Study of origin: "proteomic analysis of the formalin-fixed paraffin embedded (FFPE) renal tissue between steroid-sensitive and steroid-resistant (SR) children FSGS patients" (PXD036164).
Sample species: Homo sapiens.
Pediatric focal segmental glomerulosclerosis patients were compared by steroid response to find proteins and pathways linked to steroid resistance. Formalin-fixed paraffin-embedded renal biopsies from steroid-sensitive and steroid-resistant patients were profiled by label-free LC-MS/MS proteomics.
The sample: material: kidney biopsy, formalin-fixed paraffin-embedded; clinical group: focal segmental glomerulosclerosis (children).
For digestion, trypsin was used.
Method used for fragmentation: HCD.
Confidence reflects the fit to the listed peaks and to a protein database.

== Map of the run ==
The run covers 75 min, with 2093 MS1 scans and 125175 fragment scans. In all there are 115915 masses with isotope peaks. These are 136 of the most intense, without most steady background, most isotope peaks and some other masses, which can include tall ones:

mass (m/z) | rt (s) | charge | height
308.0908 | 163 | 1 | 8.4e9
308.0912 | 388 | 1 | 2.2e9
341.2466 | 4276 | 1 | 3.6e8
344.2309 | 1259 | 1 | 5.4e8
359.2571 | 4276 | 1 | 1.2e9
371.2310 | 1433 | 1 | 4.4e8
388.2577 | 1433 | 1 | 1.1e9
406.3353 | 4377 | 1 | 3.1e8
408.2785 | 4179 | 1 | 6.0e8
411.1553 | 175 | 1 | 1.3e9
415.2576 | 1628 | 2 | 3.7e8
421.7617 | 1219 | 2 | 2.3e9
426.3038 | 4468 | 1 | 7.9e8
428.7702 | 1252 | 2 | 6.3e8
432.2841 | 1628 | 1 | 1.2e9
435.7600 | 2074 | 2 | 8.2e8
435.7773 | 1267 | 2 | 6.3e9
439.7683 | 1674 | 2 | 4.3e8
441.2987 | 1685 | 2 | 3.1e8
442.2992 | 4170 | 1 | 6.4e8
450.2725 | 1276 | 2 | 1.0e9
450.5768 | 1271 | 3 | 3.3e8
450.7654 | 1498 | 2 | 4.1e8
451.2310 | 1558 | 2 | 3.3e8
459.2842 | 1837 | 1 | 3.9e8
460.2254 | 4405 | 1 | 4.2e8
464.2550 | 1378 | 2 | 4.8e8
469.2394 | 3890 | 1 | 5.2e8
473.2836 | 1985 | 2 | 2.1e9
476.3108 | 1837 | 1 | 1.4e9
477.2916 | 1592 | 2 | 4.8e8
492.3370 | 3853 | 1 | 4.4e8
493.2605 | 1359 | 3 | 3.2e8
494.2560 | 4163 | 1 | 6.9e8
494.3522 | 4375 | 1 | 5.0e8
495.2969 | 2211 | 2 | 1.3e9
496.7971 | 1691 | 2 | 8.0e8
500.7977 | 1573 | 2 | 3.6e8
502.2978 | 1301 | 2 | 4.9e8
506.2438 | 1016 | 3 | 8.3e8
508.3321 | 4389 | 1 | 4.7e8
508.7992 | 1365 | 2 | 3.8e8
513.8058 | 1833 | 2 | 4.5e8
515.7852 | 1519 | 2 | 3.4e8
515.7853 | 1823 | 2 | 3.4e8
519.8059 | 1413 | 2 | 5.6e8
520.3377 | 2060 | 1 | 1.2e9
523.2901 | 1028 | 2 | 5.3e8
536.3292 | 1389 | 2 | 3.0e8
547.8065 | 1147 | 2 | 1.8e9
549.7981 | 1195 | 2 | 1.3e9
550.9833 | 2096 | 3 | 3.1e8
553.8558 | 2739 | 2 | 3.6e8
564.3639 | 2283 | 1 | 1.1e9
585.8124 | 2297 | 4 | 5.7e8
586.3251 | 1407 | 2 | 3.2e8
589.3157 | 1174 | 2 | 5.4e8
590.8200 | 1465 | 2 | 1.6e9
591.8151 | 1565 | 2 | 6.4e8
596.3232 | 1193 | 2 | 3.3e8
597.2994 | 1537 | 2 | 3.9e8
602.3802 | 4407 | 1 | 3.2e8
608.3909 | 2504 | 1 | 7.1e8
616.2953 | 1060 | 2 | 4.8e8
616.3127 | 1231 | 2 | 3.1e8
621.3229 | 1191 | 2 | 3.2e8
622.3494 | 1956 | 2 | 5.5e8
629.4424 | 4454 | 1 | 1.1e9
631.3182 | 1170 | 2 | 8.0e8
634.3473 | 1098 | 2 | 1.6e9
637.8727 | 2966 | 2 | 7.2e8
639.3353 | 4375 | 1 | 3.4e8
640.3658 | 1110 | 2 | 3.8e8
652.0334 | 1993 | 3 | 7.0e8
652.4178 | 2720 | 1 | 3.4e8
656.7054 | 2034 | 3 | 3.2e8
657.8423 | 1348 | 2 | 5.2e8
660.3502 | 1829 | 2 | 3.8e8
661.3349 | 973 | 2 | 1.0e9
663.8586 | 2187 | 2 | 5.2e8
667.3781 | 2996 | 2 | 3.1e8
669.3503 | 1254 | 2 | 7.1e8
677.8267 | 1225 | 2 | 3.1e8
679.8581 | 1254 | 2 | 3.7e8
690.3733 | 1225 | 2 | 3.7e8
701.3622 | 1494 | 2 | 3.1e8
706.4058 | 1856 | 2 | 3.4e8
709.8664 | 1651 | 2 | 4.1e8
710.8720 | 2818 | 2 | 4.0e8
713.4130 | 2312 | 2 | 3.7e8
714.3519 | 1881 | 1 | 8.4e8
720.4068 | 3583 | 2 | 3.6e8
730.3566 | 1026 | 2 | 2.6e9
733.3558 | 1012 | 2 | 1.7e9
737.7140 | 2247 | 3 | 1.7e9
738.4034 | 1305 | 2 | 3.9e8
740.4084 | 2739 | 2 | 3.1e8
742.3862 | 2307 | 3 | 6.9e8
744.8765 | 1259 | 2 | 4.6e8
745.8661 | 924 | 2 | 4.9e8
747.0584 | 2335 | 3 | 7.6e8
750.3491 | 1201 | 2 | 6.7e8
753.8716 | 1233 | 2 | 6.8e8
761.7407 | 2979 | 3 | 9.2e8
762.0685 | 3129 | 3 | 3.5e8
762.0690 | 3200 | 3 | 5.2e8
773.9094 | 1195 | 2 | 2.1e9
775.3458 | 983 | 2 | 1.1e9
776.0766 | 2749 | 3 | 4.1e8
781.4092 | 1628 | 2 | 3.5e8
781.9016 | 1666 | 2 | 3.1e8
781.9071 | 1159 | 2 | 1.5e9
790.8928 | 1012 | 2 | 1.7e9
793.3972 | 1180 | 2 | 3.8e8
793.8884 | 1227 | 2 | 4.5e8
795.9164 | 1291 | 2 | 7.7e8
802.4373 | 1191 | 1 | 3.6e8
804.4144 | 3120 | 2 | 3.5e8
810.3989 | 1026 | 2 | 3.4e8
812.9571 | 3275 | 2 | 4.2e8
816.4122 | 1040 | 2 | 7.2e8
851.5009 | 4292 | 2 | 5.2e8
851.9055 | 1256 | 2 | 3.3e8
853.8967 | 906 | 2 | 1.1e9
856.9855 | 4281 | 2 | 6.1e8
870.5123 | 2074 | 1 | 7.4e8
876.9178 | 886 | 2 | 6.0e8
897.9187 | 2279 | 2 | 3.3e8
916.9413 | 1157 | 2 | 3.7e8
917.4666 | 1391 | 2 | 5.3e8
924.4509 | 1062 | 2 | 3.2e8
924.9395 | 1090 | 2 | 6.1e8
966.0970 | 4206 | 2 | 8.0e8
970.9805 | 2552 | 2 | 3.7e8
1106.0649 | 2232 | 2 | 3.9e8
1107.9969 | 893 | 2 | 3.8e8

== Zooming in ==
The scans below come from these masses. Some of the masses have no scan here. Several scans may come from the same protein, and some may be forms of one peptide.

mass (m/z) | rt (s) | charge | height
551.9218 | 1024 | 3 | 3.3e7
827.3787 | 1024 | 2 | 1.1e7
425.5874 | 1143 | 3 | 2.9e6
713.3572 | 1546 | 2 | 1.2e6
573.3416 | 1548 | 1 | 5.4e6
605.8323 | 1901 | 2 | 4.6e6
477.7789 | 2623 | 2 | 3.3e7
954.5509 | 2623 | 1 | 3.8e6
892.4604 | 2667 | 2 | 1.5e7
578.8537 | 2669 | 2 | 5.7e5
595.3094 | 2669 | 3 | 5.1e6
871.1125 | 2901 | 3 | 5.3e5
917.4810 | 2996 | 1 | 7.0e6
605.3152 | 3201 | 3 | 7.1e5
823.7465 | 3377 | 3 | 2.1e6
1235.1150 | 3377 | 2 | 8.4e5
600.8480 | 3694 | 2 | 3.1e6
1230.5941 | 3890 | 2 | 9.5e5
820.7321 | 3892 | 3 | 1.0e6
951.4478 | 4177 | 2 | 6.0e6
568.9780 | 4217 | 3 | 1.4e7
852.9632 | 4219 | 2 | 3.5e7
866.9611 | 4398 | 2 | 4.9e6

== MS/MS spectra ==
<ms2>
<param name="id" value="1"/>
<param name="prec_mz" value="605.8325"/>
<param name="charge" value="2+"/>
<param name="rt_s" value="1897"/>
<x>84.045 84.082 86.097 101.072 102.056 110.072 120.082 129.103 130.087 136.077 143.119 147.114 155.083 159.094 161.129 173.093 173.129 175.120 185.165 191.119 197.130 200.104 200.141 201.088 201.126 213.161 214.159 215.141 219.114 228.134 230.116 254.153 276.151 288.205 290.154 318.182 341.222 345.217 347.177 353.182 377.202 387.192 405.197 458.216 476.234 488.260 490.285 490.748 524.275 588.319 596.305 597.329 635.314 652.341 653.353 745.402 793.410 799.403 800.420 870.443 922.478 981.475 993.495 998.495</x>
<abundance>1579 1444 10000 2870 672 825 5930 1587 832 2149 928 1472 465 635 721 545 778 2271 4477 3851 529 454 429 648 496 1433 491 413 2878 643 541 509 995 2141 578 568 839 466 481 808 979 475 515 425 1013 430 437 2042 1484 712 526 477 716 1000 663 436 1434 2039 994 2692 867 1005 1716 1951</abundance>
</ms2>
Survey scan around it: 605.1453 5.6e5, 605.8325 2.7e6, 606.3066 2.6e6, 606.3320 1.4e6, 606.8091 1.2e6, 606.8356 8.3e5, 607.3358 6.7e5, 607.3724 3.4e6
Proposed sequence: AFAKGFLAEEK (0.95)
Protein: Retinol dehydrogenase 11 (RDH11, Q8TC12)
Peaks accounted for: [(84.045, "imm E-H2O"), (84.082, "imm K-NH3"), (86.097, "imm L/I"), (102.056, "imm E"), (120.082, "imm F"), (129.103, "y1-H2O"), (130.087, "y1-NH3"), (147.114, "y1"), (191.119, "a2"), (219.114, "b2"), (276.151, "y2"), (290.154, "b3"), (318.182, "int(GFL)"), (387.192, "y3-H2O"), (405.197, "y3"), (458.216, "y4-H2O"), (476.234, "y4"), (488.260, "y9-NH3^2"), (793.410, "y7")]

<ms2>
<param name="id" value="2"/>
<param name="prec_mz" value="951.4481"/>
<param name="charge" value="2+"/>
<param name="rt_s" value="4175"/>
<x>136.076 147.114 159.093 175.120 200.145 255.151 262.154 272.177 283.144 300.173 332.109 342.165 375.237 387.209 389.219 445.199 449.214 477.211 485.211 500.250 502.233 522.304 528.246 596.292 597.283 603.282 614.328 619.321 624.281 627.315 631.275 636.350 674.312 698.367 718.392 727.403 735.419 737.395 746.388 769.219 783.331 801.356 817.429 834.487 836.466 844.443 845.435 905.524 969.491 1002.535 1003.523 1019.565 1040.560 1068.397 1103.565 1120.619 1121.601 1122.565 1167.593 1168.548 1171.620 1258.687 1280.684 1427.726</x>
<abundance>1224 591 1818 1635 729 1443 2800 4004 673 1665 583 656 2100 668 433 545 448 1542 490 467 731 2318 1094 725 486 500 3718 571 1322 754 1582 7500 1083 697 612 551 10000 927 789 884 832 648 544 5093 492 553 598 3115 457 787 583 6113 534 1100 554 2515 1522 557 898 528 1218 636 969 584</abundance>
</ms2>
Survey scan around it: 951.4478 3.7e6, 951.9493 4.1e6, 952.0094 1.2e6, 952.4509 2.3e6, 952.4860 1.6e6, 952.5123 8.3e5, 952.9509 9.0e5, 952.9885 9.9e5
Proposed sequence: WLSDEC[+47.9847]TNAVVNFLSR (0.90)
Protein: Enoyl-CoA delta isomerase 2 (ECI2, O75521)
Peaks accounted for: [(159.093, "imm W"), (175.120, "y1"), (262.154, "y2"), (272.177, "a2"), (300.173, "b2"), (332.109, "int(SDE)"), (375.237, "y3"), (387.209, "b3"), (502.233, "b4"), (522.304, "y4"), (603.282, "a5"), (619.321, "y5-NH3"), (631.275, "b5"), (636.350, "y5"), (718.392, "y6-NH3"), (735.419, "y6"), (834.487, "y7"), (905.524, "y8"), (1002.535, "y9-NH3"), (1019.565, "y9"), (1068.397, "b9"), (1120.619, "y10")]

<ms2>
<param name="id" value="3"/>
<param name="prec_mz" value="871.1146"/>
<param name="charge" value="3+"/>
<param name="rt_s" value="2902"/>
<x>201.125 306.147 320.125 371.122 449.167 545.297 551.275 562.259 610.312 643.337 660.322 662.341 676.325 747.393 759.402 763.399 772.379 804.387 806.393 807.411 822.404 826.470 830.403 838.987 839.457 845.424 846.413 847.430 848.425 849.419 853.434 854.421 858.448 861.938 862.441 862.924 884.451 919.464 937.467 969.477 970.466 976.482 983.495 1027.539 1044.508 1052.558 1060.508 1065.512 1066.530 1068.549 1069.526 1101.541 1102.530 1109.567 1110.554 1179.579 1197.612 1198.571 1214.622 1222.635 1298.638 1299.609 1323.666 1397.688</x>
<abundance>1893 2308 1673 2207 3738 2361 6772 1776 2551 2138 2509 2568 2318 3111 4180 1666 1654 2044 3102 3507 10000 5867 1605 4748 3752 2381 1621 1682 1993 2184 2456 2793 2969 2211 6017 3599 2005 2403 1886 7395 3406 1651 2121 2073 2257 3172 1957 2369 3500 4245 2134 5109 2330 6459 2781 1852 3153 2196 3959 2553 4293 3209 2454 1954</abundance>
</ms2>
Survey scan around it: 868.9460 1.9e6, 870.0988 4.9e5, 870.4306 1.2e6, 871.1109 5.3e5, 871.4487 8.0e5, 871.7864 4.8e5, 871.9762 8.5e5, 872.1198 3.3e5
Proposed sequence: K[+14.0157]LTAGEAC[+57.0215]AQGLVTEVFPDSTFQK (0.25); alternatively KLTAGE[+14.0157]AC[+57.0215]AQGLVTEVFPDSTFQK (0.10)
Too few site-determining ions to place the modification firmly.
Protein: Enoyl-CoA delta isomerase 2 (ECI2, O75521), if the peptide is right
Peaks accounted for (top candidate): [(551.275, "b11^2"), (610.312, "y5"), (747.393, "y13-NH3^2"), (763.399, "b15-H2O^2"), (772.379, "b15^2"), (804.387, "y7-H2O"), (822.404, "y7"), (845.424, "b8"), (848.425, "y15^2"), (969.477, "y8"), (1044.508, "b10"), (1068.549, "y9"), (1101.541, "b11"), (1179.579, "y10-H2O"), (1197.612, "b12-NH3"), (1214.622, "b12"), (1298.638, "y11"), (1397.688, "y12")]

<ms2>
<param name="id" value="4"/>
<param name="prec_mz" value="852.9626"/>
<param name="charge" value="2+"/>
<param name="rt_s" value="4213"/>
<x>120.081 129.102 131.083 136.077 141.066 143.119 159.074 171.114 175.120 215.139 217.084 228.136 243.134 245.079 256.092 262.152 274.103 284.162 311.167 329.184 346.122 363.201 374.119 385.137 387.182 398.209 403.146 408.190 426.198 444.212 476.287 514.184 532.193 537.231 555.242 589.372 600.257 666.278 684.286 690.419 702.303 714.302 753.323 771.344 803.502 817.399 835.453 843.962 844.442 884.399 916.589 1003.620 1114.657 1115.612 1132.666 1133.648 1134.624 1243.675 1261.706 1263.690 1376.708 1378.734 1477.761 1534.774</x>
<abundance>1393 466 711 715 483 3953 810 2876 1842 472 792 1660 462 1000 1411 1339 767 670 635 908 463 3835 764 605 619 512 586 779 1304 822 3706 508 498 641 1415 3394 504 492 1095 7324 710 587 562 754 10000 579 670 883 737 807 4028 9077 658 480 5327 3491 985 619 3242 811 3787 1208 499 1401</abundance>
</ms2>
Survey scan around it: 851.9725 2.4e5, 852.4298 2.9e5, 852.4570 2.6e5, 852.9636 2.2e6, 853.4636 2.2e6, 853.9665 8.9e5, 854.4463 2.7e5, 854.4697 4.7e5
Proposed sequence: GLGTDEESILTLLTSR (0.99)
Protein: Annexin A5 (ANXA5, P08758)
Peaks accounted for: [(143.119, "a2"), (171.114, "b2"), (175.120, "y1"), (215.139, "int(LT)"), (217.084, "int(TD)"), (228.136, "b3"), (245.079, "int(DE)"), (256.092, "int(GTD-H2O)"), (262.152, "y2"), (274.103, "int(GTD)"), (329.184, "b4"), (363.201, "y3"), (374.119, "int(DEE)"), (403.146, "int(GTDE)"), (426.198, "b5-H2O"), (444.212, "b5"), (476.287, "y4"), (555.242, "b6-H2O"), (589.372, "y5"), (684.286, "b7-H2O"), (690.419, "y6"), (702.303, "b7"), (803.502, "y7"), (843.962, "prec-H2O^2"), (844.442, "prec-NH3^2"), (884.399, "b9-H2O"), (916.589, "y8"), (1003.620, "y9"), (1114.657, "y10-H2O"), (1132.666, "y10"), (1261.706, "y11")]

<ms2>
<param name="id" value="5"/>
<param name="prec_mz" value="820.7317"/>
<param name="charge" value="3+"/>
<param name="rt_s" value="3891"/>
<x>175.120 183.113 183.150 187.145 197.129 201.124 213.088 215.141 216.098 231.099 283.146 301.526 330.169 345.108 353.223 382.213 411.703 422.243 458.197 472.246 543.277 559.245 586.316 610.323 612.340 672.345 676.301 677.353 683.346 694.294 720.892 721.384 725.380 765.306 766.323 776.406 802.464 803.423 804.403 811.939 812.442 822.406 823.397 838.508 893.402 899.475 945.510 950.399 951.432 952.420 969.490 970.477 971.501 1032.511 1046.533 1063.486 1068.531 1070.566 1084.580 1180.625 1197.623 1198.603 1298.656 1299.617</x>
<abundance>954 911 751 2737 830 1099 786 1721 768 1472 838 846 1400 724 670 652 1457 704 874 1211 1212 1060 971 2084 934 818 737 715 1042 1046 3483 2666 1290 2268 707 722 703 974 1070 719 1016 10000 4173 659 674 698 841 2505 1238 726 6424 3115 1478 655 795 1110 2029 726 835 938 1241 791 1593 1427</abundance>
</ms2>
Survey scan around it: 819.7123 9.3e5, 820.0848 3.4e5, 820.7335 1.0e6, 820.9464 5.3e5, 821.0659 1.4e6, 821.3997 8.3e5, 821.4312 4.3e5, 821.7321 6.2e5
Proposed sequence: LTAGEAC[+47.9847]AQGLVTEVFPDSTFQK (0.40)
Protein: Enoyl-CoA delta isomerase 2 (ECI2, O75521), if the peptide is right
Peaks accounted for: [(187.145, "a2"), (197.129, "b2-H2O"), (215.141, "b2"), (330.169, "int(VTE)"), (411.703, "y7^2"), (422.243, "y3"), (472.246, "b5"), (543.277, "b6"), (610.323, "y5"), (676.301, "int(PDSTFQ)"), (765.306, "b8"), (804.403, "y7-H2O"), (822.406, "y7"), (950.399, "b10"), (969.490, "y8"), (1063.486, "b11"), (1068.531, "y9"), (1298.656, "y11")]

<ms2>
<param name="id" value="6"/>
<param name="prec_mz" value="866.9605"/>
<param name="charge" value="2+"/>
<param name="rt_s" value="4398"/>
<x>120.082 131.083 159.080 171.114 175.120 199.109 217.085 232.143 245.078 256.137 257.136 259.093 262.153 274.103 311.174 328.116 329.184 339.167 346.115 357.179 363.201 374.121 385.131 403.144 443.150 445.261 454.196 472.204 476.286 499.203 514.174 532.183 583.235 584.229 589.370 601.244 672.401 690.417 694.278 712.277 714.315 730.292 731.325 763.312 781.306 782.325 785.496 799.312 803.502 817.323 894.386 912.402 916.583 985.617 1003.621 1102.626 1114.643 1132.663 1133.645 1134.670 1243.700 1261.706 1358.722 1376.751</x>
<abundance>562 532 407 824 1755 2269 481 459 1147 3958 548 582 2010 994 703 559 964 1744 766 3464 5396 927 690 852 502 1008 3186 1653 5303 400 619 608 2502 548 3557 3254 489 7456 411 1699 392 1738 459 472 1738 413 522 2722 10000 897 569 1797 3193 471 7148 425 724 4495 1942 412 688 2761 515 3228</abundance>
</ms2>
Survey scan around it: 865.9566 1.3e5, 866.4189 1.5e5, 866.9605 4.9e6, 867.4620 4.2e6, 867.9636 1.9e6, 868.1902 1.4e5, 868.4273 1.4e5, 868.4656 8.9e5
Against scan 4, this peptide measures about 28.00 Da heavier. Shared peaks include scan 4's y4, y5, y6, y7, y8, y9, y10 and y11. Shifted by that mass: scan 4's b2 to 199.109, b4 to 357.179, b5 to 472.204, b7 to 730.292.
Proposed sequence: [+27.9949]-GLGTDEESILTLLTSR (0.85)
Protein: Annexin A5 (ANXA5, P08758)
Peaks accounted for: [(171.114, "a2"), (175.120, "y1"), (199.109, "b2"), (217.085, "int(TD)"), (245.078, "int(DE)"), (259.093, "int(EE)"), (262.153, "y2"), (274.103, "int(GTD)"), (329.184, "a4"), (339.167, "b4-H2O"), (357.179, "b4"), (363.201, "y3"), (374.121, "int(DEE)"), (454.196, "b5-H2O"), (472.204, "b5"), (476.286, "y4"), (583.235, "b6-H2O"), (589.370, "y5"), (601.244, "b6"), (672.401, "y6-H2O"), (690.417, "y6"), (712.277, "b7-H2O"), (730.292, "b7"), (785.496, "y7-H2O"), (799.312, "b8-H2O"), (803.502, "y7"), (817.323, "b8"), (912.402, "b9-H2O"), (916.583, "y8"), (985.617, "y9-H2O"), (1003.621, "y9"), (1114.643, "y10-H2O"), (1132.663, "y10"), (1243.700, "y11-H2O"), (1261.706, "y11"), (1358.722, "y12-H2O")]

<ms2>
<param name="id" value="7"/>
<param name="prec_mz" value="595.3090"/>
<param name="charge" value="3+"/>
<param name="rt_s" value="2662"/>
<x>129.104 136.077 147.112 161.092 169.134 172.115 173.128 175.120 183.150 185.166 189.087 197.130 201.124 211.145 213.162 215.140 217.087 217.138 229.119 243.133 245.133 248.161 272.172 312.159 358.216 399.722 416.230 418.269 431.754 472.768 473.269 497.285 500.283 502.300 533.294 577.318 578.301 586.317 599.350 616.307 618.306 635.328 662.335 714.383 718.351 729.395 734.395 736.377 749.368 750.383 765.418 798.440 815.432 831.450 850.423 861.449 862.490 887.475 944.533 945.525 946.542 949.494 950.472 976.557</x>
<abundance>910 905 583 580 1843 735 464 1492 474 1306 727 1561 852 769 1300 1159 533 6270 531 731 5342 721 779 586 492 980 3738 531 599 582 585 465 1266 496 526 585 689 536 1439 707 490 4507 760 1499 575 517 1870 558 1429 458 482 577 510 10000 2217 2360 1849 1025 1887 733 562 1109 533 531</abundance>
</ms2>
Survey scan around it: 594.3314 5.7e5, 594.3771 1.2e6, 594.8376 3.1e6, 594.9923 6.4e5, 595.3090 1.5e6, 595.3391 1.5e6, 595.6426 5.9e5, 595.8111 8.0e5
Proposed sequence: STGFETLVVTSEDGITK (0.90)
Protein: Enoyl-CoA delta isomerase 2 (ECI2, O75521)
Peaks accounted for: [(129.104, "y1-H2O"), (147.112, "y1"), (161.092, "a2"), (189.087, "b2"), (201.124, "y4-NH3^2"), (248.161, "y2"), (418.269, "y4"), (533.294, "y5"), (662.335, "y6"), (718.351, "b7-H2O"), (749.368, "y7"), (850.423, "y8"), (949.494, "y9")]
Probable co-eluting peptide: DTIFDVPVER [z=2] - y1 175.120, y4 500.283, y5 599.350, y6 714.383, y7 861.449

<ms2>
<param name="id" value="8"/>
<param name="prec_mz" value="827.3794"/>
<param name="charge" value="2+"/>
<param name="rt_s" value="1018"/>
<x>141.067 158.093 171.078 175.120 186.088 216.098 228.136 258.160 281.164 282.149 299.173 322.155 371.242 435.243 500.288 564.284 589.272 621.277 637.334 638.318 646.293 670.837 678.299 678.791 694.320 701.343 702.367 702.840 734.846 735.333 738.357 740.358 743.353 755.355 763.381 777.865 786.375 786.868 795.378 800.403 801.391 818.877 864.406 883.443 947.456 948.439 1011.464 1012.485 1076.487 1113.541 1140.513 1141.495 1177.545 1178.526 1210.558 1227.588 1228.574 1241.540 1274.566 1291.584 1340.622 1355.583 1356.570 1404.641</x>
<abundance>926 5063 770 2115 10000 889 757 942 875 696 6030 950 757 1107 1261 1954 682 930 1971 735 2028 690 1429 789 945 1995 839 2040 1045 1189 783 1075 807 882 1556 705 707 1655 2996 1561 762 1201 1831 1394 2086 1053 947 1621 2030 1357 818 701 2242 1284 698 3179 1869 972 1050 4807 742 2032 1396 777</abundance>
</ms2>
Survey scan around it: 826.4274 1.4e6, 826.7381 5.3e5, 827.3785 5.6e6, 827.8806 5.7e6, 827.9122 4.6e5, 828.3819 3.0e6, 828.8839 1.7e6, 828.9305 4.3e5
Proposed sequence: NAINTEM[+15.9949]YHEIM[+15.9949]R (0.99)
Protein: Enoyl-CoA delta isomerase 2 (ECI2, O75521)
Peaks accounted for: [(158.093, "a2"), (175.120, "y1"), (186.088, "b2"), (258.160, "y2-CH4SO"), (281.164, "b3-H2O"), (282.149, "b3-NH3"), (299.173, "b3"), (322.155, "y2"), (371.242, "y3-CH4SO"), (435.243, "y3"), (500.288, "y4-CH4SO"), (564.284, "y4"), (589.272, "y9-CH4SO^2"), (621.277, "y9^2"), (646.293, "y10-CH4SO^2"), (678.299, "y10^2"), (701.343, "y5"), (702.840, "y11-CH4SO^2"), (734.846, "y11^2"), (795.378, "prec-CH4SO^2"), (864.406, "y6"), (1076.487, "y8-CH4SO"), (1177.545, "y9-CH4SO"), (1241.540, "y9"), (1291.584, "y10-CH4SO"), (1355.583, "y10")]

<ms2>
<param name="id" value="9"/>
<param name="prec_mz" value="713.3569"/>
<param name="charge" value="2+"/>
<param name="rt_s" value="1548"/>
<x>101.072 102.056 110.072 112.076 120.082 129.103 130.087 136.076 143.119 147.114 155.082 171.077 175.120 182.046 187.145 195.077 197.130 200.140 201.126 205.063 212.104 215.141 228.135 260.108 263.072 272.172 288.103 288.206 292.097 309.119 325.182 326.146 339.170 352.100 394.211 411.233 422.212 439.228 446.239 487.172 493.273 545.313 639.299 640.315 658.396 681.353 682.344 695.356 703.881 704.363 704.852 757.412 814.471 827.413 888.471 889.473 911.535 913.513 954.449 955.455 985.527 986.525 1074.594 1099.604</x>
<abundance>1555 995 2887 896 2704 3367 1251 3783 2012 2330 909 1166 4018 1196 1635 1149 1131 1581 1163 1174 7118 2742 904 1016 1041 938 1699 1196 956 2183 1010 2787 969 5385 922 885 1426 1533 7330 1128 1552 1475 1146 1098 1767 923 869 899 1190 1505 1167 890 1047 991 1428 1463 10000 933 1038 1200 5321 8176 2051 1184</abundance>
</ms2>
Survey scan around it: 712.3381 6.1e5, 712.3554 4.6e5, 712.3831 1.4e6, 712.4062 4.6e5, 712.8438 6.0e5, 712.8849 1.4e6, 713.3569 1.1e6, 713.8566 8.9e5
Proposed sequence: M[+15.9949]GM[+15.9949]YPGVLVPSSR (0.99)
Protein: Arylsulfatase A (ARSA, P15289)
Peaks accounted for: [(136.076, "imm Y"), (175.120, "y1"), (205.063, "b2"), (288.103, "b3-CH4SO"), (352.100, "b3"), (446.239, "y4"), (545.313, "y5"), (658.396, "y6"), (681.353, "prec-CH4SO^2"), (814.471, "y8"), (911.535, "y9"), (1074.594, "y10")]
Probable co-eluting peptide: NPNLPPETVDSLK [z=2] - y1 147.114, b2 212.104, b3 326.146, b4 439.228, y8 888.471, y9 985.527

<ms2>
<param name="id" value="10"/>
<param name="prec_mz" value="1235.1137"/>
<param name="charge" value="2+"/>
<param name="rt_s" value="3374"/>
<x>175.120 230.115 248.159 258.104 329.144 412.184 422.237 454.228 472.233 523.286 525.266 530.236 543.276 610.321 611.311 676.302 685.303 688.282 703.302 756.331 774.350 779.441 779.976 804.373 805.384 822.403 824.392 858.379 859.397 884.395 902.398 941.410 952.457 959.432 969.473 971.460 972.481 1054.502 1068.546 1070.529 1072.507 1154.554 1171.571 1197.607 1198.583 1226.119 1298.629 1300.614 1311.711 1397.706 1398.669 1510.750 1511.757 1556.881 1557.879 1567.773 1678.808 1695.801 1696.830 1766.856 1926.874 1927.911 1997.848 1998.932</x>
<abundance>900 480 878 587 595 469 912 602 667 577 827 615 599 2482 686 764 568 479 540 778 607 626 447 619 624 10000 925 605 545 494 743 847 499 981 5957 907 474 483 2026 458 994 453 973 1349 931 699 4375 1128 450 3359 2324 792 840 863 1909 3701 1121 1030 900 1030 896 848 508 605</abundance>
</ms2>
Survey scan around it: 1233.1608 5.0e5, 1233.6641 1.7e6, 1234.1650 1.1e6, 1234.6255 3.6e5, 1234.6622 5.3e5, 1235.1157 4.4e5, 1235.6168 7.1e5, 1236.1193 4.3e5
Proposed sequence: LTAGEAC[+57.0215]AQGLVTEVFPDSTFQK (0.99)
Protein: Enoyl-CoA delta isomerase 2 (ECI2, O75521)
Peaks accounted for: [(230.115, "int(TAG)"), (329.144, "int(AGEA)"), (422.237, "y3"), (454.228, "b5-H2O"), (472.233, "b5"), (523.286, "y4"), (525.266, "b6-H2O"), (543.276, "b6"), (610.321, "y5"), (685.303, "b7-H2O"), (703.302, "b7"), (756.331, "b8-H2O"), (774.350, "b8"), (804.373, "y7-H2O"), (805.384, "y7-NH3"), (822.403, "y7"), (884.395, "b9-H2O"), (902.398, "b9"), (941.410, "b10-H2O"), (952.457, "y8-NH3"), (959.432, "b10"), (969.473, "y8"), (1054.502, "b11-H2O"), (1068.546, "y9"), (1072.507, "b11"), (1154.554, "b12-NH3"), (1171.571, "b12"), (1226.119, "prec-H2O^2"), (1298.629, "y11"), (1397.706, "y12"), (1510.750, "y13"), (1511.757, "y13 isotope"), (1567.773, "y14"), (1678.808, "y15-NH3")]

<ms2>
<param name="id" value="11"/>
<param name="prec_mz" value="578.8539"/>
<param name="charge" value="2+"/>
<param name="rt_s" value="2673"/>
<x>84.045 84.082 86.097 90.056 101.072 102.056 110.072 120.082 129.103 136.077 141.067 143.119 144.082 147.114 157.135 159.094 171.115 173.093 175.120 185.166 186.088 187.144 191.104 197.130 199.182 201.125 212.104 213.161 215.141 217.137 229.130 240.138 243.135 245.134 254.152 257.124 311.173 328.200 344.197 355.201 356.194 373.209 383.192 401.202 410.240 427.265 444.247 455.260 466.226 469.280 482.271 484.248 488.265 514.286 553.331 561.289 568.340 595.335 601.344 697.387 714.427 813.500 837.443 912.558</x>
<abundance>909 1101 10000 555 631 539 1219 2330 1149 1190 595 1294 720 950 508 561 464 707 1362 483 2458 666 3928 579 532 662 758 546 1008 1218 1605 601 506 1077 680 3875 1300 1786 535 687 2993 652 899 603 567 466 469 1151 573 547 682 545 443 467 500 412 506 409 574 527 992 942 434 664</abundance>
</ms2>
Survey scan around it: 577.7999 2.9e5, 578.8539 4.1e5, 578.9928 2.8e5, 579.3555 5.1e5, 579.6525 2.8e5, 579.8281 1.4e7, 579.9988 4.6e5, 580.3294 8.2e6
Proposed sequence: MLVVLLQANR (0.99)
Protein: Annexin A5 (ANXA5, P08758)
Peaks accounted for: [(84.045, "imm Q-NH3"), (86.097, "imm L/I"), (101.072, "imm Q"), (175.120, "y1"), (217.137, "a2"), (245.134, "b2"), (344.197, "b3"), (488.265, "y4"), (601.344, "y5"), (697.387, "y6-NH3"), (714.427, "y6"), (813.500, "y7"), (912.558, "y8")]
Probable co-eluting peptide: GGAAVVLEGTLTA [z=2] - y1 90.056, b3 186.088, y2 191.104, b4 257.124, b5 356.194, b6 455.260

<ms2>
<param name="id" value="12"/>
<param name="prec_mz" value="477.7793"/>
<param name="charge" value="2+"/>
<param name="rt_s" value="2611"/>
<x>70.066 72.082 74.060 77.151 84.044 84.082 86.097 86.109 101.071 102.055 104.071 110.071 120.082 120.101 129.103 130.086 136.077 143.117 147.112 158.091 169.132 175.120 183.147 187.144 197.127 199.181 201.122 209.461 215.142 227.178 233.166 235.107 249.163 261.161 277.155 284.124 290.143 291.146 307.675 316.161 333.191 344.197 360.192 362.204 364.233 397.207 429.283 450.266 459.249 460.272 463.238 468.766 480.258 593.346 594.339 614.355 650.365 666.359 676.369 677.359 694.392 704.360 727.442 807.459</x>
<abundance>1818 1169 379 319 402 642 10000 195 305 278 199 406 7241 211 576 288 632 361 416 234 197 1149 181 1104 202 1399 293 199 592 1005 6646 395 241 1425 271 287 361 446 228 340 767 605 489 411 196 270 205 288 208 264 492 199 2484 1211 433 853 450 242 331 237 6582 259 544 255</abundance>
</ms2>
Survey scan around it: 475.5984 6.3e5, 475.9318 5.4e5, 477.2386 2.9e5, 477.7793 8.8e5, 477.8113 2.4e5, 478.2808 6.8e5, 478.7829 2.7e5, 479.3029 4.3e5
Proposed sequence: FITIFGTR (0.99)
Protein: Annexin A5 (ANXA5, P08758)
Peaks accounted for: [(74.060, "imm T"), (86.097, "imm L/I"), (120.082, "imm F"), (158.091, "y1-NH3"), (175.120, "y1"), (187.144, "int(IT-CO)"), (197.127, "int(IT-H2O)"), (215.142, "int(IT)"), (233.166, "a2"), (261.161, "b2"), (316.161, "y3-NH3"), (333.191, "y3"), (344.197, "b3-H2O"), (362.204, "b3"), (463.238, "y4-NH3"), (468.766, "prec-H2O^2"), (480.258, "y4"), (593.346, "y5"), (676.369, "y6-H2O"), (677.359, "y6-NH3"), (694.392, "y6"), (807.459, "y7")]

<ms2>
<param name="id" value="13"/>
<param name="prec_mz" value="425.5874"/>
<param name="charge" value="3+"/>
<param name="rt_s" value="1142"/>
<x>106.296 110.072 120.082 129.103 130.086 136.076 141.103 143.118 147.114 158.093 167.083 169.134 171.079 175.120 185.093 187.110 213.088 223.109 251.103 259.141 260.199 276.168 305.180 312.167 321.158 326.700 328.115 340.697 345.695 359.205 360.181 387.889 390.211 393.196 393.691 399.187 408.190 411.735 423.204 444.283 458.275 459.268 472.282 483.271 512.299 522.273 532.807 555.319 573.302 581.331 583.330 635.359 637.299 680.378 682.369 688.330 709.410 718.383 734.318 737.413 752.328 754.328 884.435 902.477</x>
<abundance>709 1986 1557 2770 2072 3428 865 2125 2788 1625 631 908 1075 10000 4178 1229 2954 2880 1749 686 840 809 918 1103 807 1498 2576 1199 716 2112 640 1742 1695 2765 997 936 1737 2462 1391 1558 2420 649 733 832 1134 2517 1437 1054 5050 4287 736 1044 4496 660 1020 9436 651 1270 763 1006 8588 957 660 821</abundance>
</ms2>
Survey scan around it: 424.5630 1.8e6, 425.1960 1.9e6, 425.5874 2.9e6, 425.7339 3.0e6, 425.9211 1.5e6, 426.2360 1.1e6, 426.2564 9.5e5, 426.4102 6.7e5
Proposed sequence: LPVK[+14.0157]SEYPSIK (0.75); alternatively LPVKSE[+14.0157]YPSIK (0.10)
Too few site-determining ions to place the modification firmly.
Protein: NPC intracellular cholesterol transporter 2 (NPC2, P61916)
Peaks accounted for (top candidate): [(129.103, "y1-H2O"), (130.086, "y1-NH3"), (136.076, "imm Y"), (147.114, "y1"), (260.199, "y2"), (360.181, "y6-NH3^2"), (387.889, "y10^3"), (444.283, "y4"), (483.271, "y8^2"), (532.807, "y9^2"), (581.331, "y10^2"), (718.383, "y6-H2O")]

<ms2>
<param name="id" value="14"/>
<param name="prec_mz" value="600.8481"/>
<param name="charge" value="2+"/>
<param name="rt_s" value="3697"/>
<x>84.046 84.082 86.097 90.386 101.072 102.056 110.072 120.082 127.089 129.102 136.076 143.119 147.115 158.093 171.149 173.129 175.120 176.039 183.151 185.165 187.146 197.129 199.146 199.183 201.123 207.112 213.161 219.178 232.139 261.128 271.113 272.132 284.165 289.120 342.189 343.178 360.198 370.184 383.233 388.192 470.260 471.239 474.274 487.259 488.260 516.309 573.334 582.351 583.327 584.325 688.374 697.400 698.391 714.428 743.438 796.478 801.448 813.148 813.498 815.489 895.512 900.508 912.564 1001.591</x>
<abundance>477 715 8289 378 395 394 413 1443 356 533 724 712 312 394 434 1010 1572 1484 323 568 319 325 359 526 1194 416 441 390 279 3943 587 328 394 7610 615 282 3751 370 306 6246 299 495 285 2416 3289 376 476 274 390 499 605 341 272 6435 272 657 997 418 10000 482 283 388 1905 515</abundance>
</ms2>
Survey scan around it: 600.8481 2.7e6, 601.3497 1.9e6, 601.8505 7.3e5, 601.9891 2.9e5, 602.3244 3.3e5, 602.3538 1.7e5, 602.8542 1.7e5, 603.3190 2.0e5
Against scan 11, this peptide measures about 43.99 Da heavier. Recurring here: scan 11's y1, y4, y6, y7 and y8. Shifted by that mass: that scan's b2 to 289.120, b3 to 388.192.
Proposed sequence: [+27.9949]-M[+15.9949]LVVLLQANR (0.90)
Protein: Annexin A5 (ANXA5, P08758)
Peaks accounted for: [(84.046, "imm Q-NH3"), (86.097, "imm L/I"), (101.072, "imm Q"), (158.093, "y1-NH3"), (171.149, "int(VV-CO)"), (175.120, "y1"), (176.039, "b1"), (185.165, "int(LV-CO)"), (199.146, "int(VV)"), (213.161, "int(LV)"), (261.128, "a2"), (271.113, "b2-H2O"), (272.132, "y2-NH3"), (289.120, "b2"), (342.189, "y3-H2O"), (343.178, "y3-NH3"), (360.198, "y3"), (370.184, "b3-H2O"), (388.192, "b3"), (471.239, "y4-NH3"), (487.259, "b4"), (488.260, "y4"), (584.325, "y5-NH3"), (697.400, "y6-NH3"), (714.428, "y6"), (796.478, "y7-NH3"), (813.498, "y7"), (912.564, "y8")]

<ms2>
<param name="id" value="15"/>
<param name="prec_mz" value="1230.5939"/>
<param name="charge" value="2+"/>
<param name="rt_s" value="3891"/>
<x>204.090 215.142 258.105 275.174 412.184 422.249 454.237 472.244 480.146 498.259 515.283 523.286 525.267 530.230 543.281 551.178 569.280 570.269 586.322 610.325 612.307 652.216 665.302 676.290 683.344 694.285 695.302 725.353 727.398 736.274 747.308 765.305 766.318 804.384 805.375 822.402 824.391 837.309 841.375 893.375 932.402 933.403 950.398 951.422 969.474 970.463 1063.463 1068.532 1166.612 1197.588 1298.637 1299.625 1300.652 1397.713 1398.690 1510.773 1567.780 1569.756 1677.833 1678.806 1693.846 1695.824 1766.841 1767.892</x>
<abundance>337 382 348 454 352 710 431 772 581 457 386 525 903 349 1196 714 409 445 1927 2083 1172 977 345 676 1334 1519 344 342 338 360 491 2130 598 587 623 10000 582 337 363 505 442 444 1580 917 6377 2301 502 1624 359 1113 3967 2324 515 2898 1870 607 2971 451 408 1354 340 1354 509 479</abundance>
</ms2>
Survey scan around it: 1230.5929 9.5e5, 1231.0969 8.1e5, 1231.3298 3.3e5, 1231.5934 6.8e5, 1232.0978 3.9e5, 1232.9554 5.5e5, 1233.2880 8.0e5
Compared with scan 10, this peptide measures about 9.04 Da lighter. Recurring here: scan 10's y4, y5, y7, y8, y9, y11, y12 and y13. Shifted by that mass: scan 10's b8 to 765.305, b9 to 893.375, b10 to 950.398.
Proposed sequence: LTAGEAC[+47.9847]AQGLVTEVFPDSTFQK (0.90)
Protein: Enoyl-CoA delta isomerase 2 (ECI2, O75521)
Peaks accounted for: [(215.142, "b2"), (275.174, "y2"), (422.249, "y3"), (454.237, "b5-H2O"), (472.244, "b5"), (515.283, "a6"), (523.286, "y4"), (525.267, "b6-H2O"), (543.281, "b6"), (610.325, "y5"), (694.285, "b7"), (725.353, "y6"), (747.308, "b8-H2O"), (765.305, "b8"), (804.384, "y7-H2O"), (805.375, "y7-NH3"), (822.402, "y7"), (893.375, "b9"), (950.398, "b10"), (969.474, "y8"), (1068.532, "y9"), (1197.588, "y10"), (1298.637, "y11"), (1397.713, "y12"), (1510.773, "y13")]

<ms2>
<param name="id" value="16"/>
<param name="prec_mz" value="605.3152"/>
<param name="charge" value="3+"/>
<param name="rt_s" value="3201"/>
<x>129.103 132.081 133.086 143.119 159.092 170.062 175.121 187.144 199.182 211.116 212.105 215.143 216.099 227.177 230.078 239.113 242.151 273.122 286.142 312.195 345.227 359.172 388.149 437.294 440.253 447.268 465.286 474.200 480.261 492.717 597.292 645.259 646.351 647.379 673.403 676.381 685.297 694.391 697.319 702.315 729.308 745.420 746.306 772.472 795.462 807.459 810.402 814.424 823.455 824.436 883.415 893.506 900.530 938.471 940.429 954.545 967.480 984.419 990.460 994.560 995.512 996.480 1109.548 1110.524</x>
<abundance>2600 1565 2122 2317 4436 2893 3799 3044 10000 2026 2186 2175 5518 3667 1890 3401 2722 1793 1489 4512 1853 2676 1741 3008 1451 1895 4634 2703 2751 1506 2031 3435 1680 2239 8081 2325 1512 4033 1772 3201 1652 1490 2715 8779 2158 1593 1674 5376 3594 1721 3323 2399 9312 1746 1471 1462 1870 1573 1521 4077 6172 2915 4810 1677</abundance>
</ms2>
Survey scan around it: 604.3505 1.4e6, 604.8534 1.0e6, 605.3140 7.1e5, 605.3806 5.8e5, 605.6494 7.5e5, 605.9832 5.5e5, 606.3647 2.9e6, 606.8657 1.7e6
Proposed sequence: not identified

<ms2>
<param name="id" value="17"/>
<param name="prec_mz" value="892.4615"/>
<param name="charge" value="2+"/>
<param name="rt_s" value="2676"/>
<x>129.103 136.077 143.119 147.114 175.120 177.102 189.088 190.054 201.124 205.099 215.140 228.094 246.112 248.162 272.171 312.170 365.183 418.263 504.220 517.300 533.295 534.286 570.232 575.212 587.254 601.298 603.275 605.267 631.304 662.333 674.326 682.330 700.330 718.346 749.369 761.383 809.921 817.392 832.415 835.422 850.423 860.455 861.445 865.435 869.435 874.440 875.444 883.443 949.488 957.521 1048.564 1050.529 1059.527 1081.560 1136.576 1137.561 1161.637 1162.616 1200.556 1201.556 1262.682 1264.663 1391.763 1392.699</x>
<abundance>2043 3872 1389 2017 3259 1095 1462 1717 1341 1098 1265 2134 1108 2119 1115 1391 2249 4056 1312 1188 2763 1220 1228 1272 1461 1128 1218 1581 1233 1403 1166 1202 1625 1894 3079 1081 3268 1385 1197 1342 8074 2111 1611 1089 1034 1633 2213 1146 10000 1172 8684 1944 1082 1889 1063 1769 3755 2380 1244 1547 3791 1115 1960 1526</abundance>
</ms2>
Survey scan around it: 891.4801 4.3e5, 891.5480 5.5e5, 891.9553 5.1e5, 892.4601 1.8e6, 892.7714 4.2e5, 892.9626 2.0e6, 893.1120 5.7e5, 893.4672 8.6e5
Same neutral mass as scan 7, at another charge and at about the same time. Shared peaks include scan 7's y1, y2, y4, y5, y6, y7, y8 and y9.
Proposed sequence: STGFETLVVTSEDGITK (0.99)
Protein: Enoyl-CoA delta isomerase 2 (ECI2, O75521)
Peaks accounted for: [(129.103, "y1-H2O"), (147.114, "y1"), (177.102, "int(GF-CO)"), (189.088, "b2"), (201.124, "int(VT)"), (205.099, "int(GF)"), (215.140, "int(TL)"), (228.094, "b3-H2O"), (246.112, "b3"), (248.162, "y2"), (418.263, "y4"), (533.295, "y5"), (605.267, "b6-H2O"), (662.333, "y6"), (718.346, "b7-H2O"), (749.369, "y7"), (761.383, "y14-NH3^2"), (832.415, "y8-H2O"), (835.422, "b8"), (850.423, "y8"), (883.443, "prec-H2O^2"), (949.488, "y9"), (1048.564, "y10"), (1161.637, "y11"), (1262.682, "y12")]

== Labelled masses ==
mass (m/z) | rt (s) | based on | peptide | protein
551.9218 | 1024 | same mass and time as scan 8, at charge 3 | NAINTEM[+15.9949]YHEIM[+15.9949]R | ECI2
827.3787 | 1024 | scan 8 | NAINTEM[+15.9949]YHEIM[+15.9949]R | ECI2
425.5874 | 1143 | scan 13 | LPVK[+14.0157]SEYPSIK (site uncertain) | NPC2
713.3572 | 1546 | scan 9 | M[+15.9949]GM[+15.9949]YPGVLVPSSR | ARSA
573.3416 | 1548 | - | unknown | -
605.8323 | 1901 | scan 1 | AFAKGFLAEEK | RDH11
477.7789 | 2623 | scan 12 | FITIFGTR | ANXA5
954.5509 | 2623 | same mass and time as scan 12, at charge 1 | FITIFGTR | ANXA5
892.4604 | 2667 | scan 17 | STGFETLVVTSEDGITK | ECI2
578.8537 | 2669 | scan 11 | MLVVLLQANR | ANXA5
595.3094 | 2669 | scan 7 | STGFETLVVTSEDGITK | ECI2
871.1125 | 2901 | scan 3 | K[+14.0157]LTAGEAC[+57.0215]AQGLVTEVFPDSTFQK (only a guess) | ECI2, if the peptide is right
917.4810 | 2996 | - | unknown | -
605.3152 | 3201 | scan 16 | unknown | -
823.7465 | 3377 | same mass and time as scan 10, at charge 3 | LTAGEAC[+57.0215]AQGLVTEVFPDSTFQK | ECI2
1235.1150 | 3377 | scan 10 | LTAGEAC[+57.0215]AQGLVTEVFPDSTFQK | ECI2
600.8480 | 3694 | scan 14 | [+27.9949]-M[+15.9949]LVVLLQANR | ANXA5
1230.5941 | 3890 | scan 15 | LTAGEAC[+47.9847]AQGLVTEVFPDSTFQK | ECI2
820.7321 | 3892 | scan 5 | LTAGEAC[+47.9847]AQGLVTEVFPDSTFQK (only a guess) | ECI2, if the peptide is right
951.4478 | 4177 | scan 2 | WLSDEC[+47.9847]TNAVVNFLSR | ECI2
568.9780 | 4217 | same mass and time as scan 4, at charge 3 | GLGTDEESILTLLTSR | ANXA5
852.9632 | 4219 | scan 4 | GLGTDEESILTLLTSR | ANXA5
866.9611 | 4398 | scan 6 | [+27.9949]-GLGTDEESILTLLTSR | ANXA5

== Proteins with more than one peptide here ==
- Scans 2, 7, 8, 10, 15 and 17: 4 peptides of Enoyl-CoA delta isomerase 2 (ECI2, O75521). These scans cover residues 136-152, 162-174, 306-328 and 375-390 of its 394 residues. Scans 3 and 5 may belong here too.
- Scans 4, 6, 11, 12 and 14: 3 peptides of Annexin A5 (ANXA5, P08758). These scans cover residues 30-45, 152-161 and 194-201 of its 320 residues.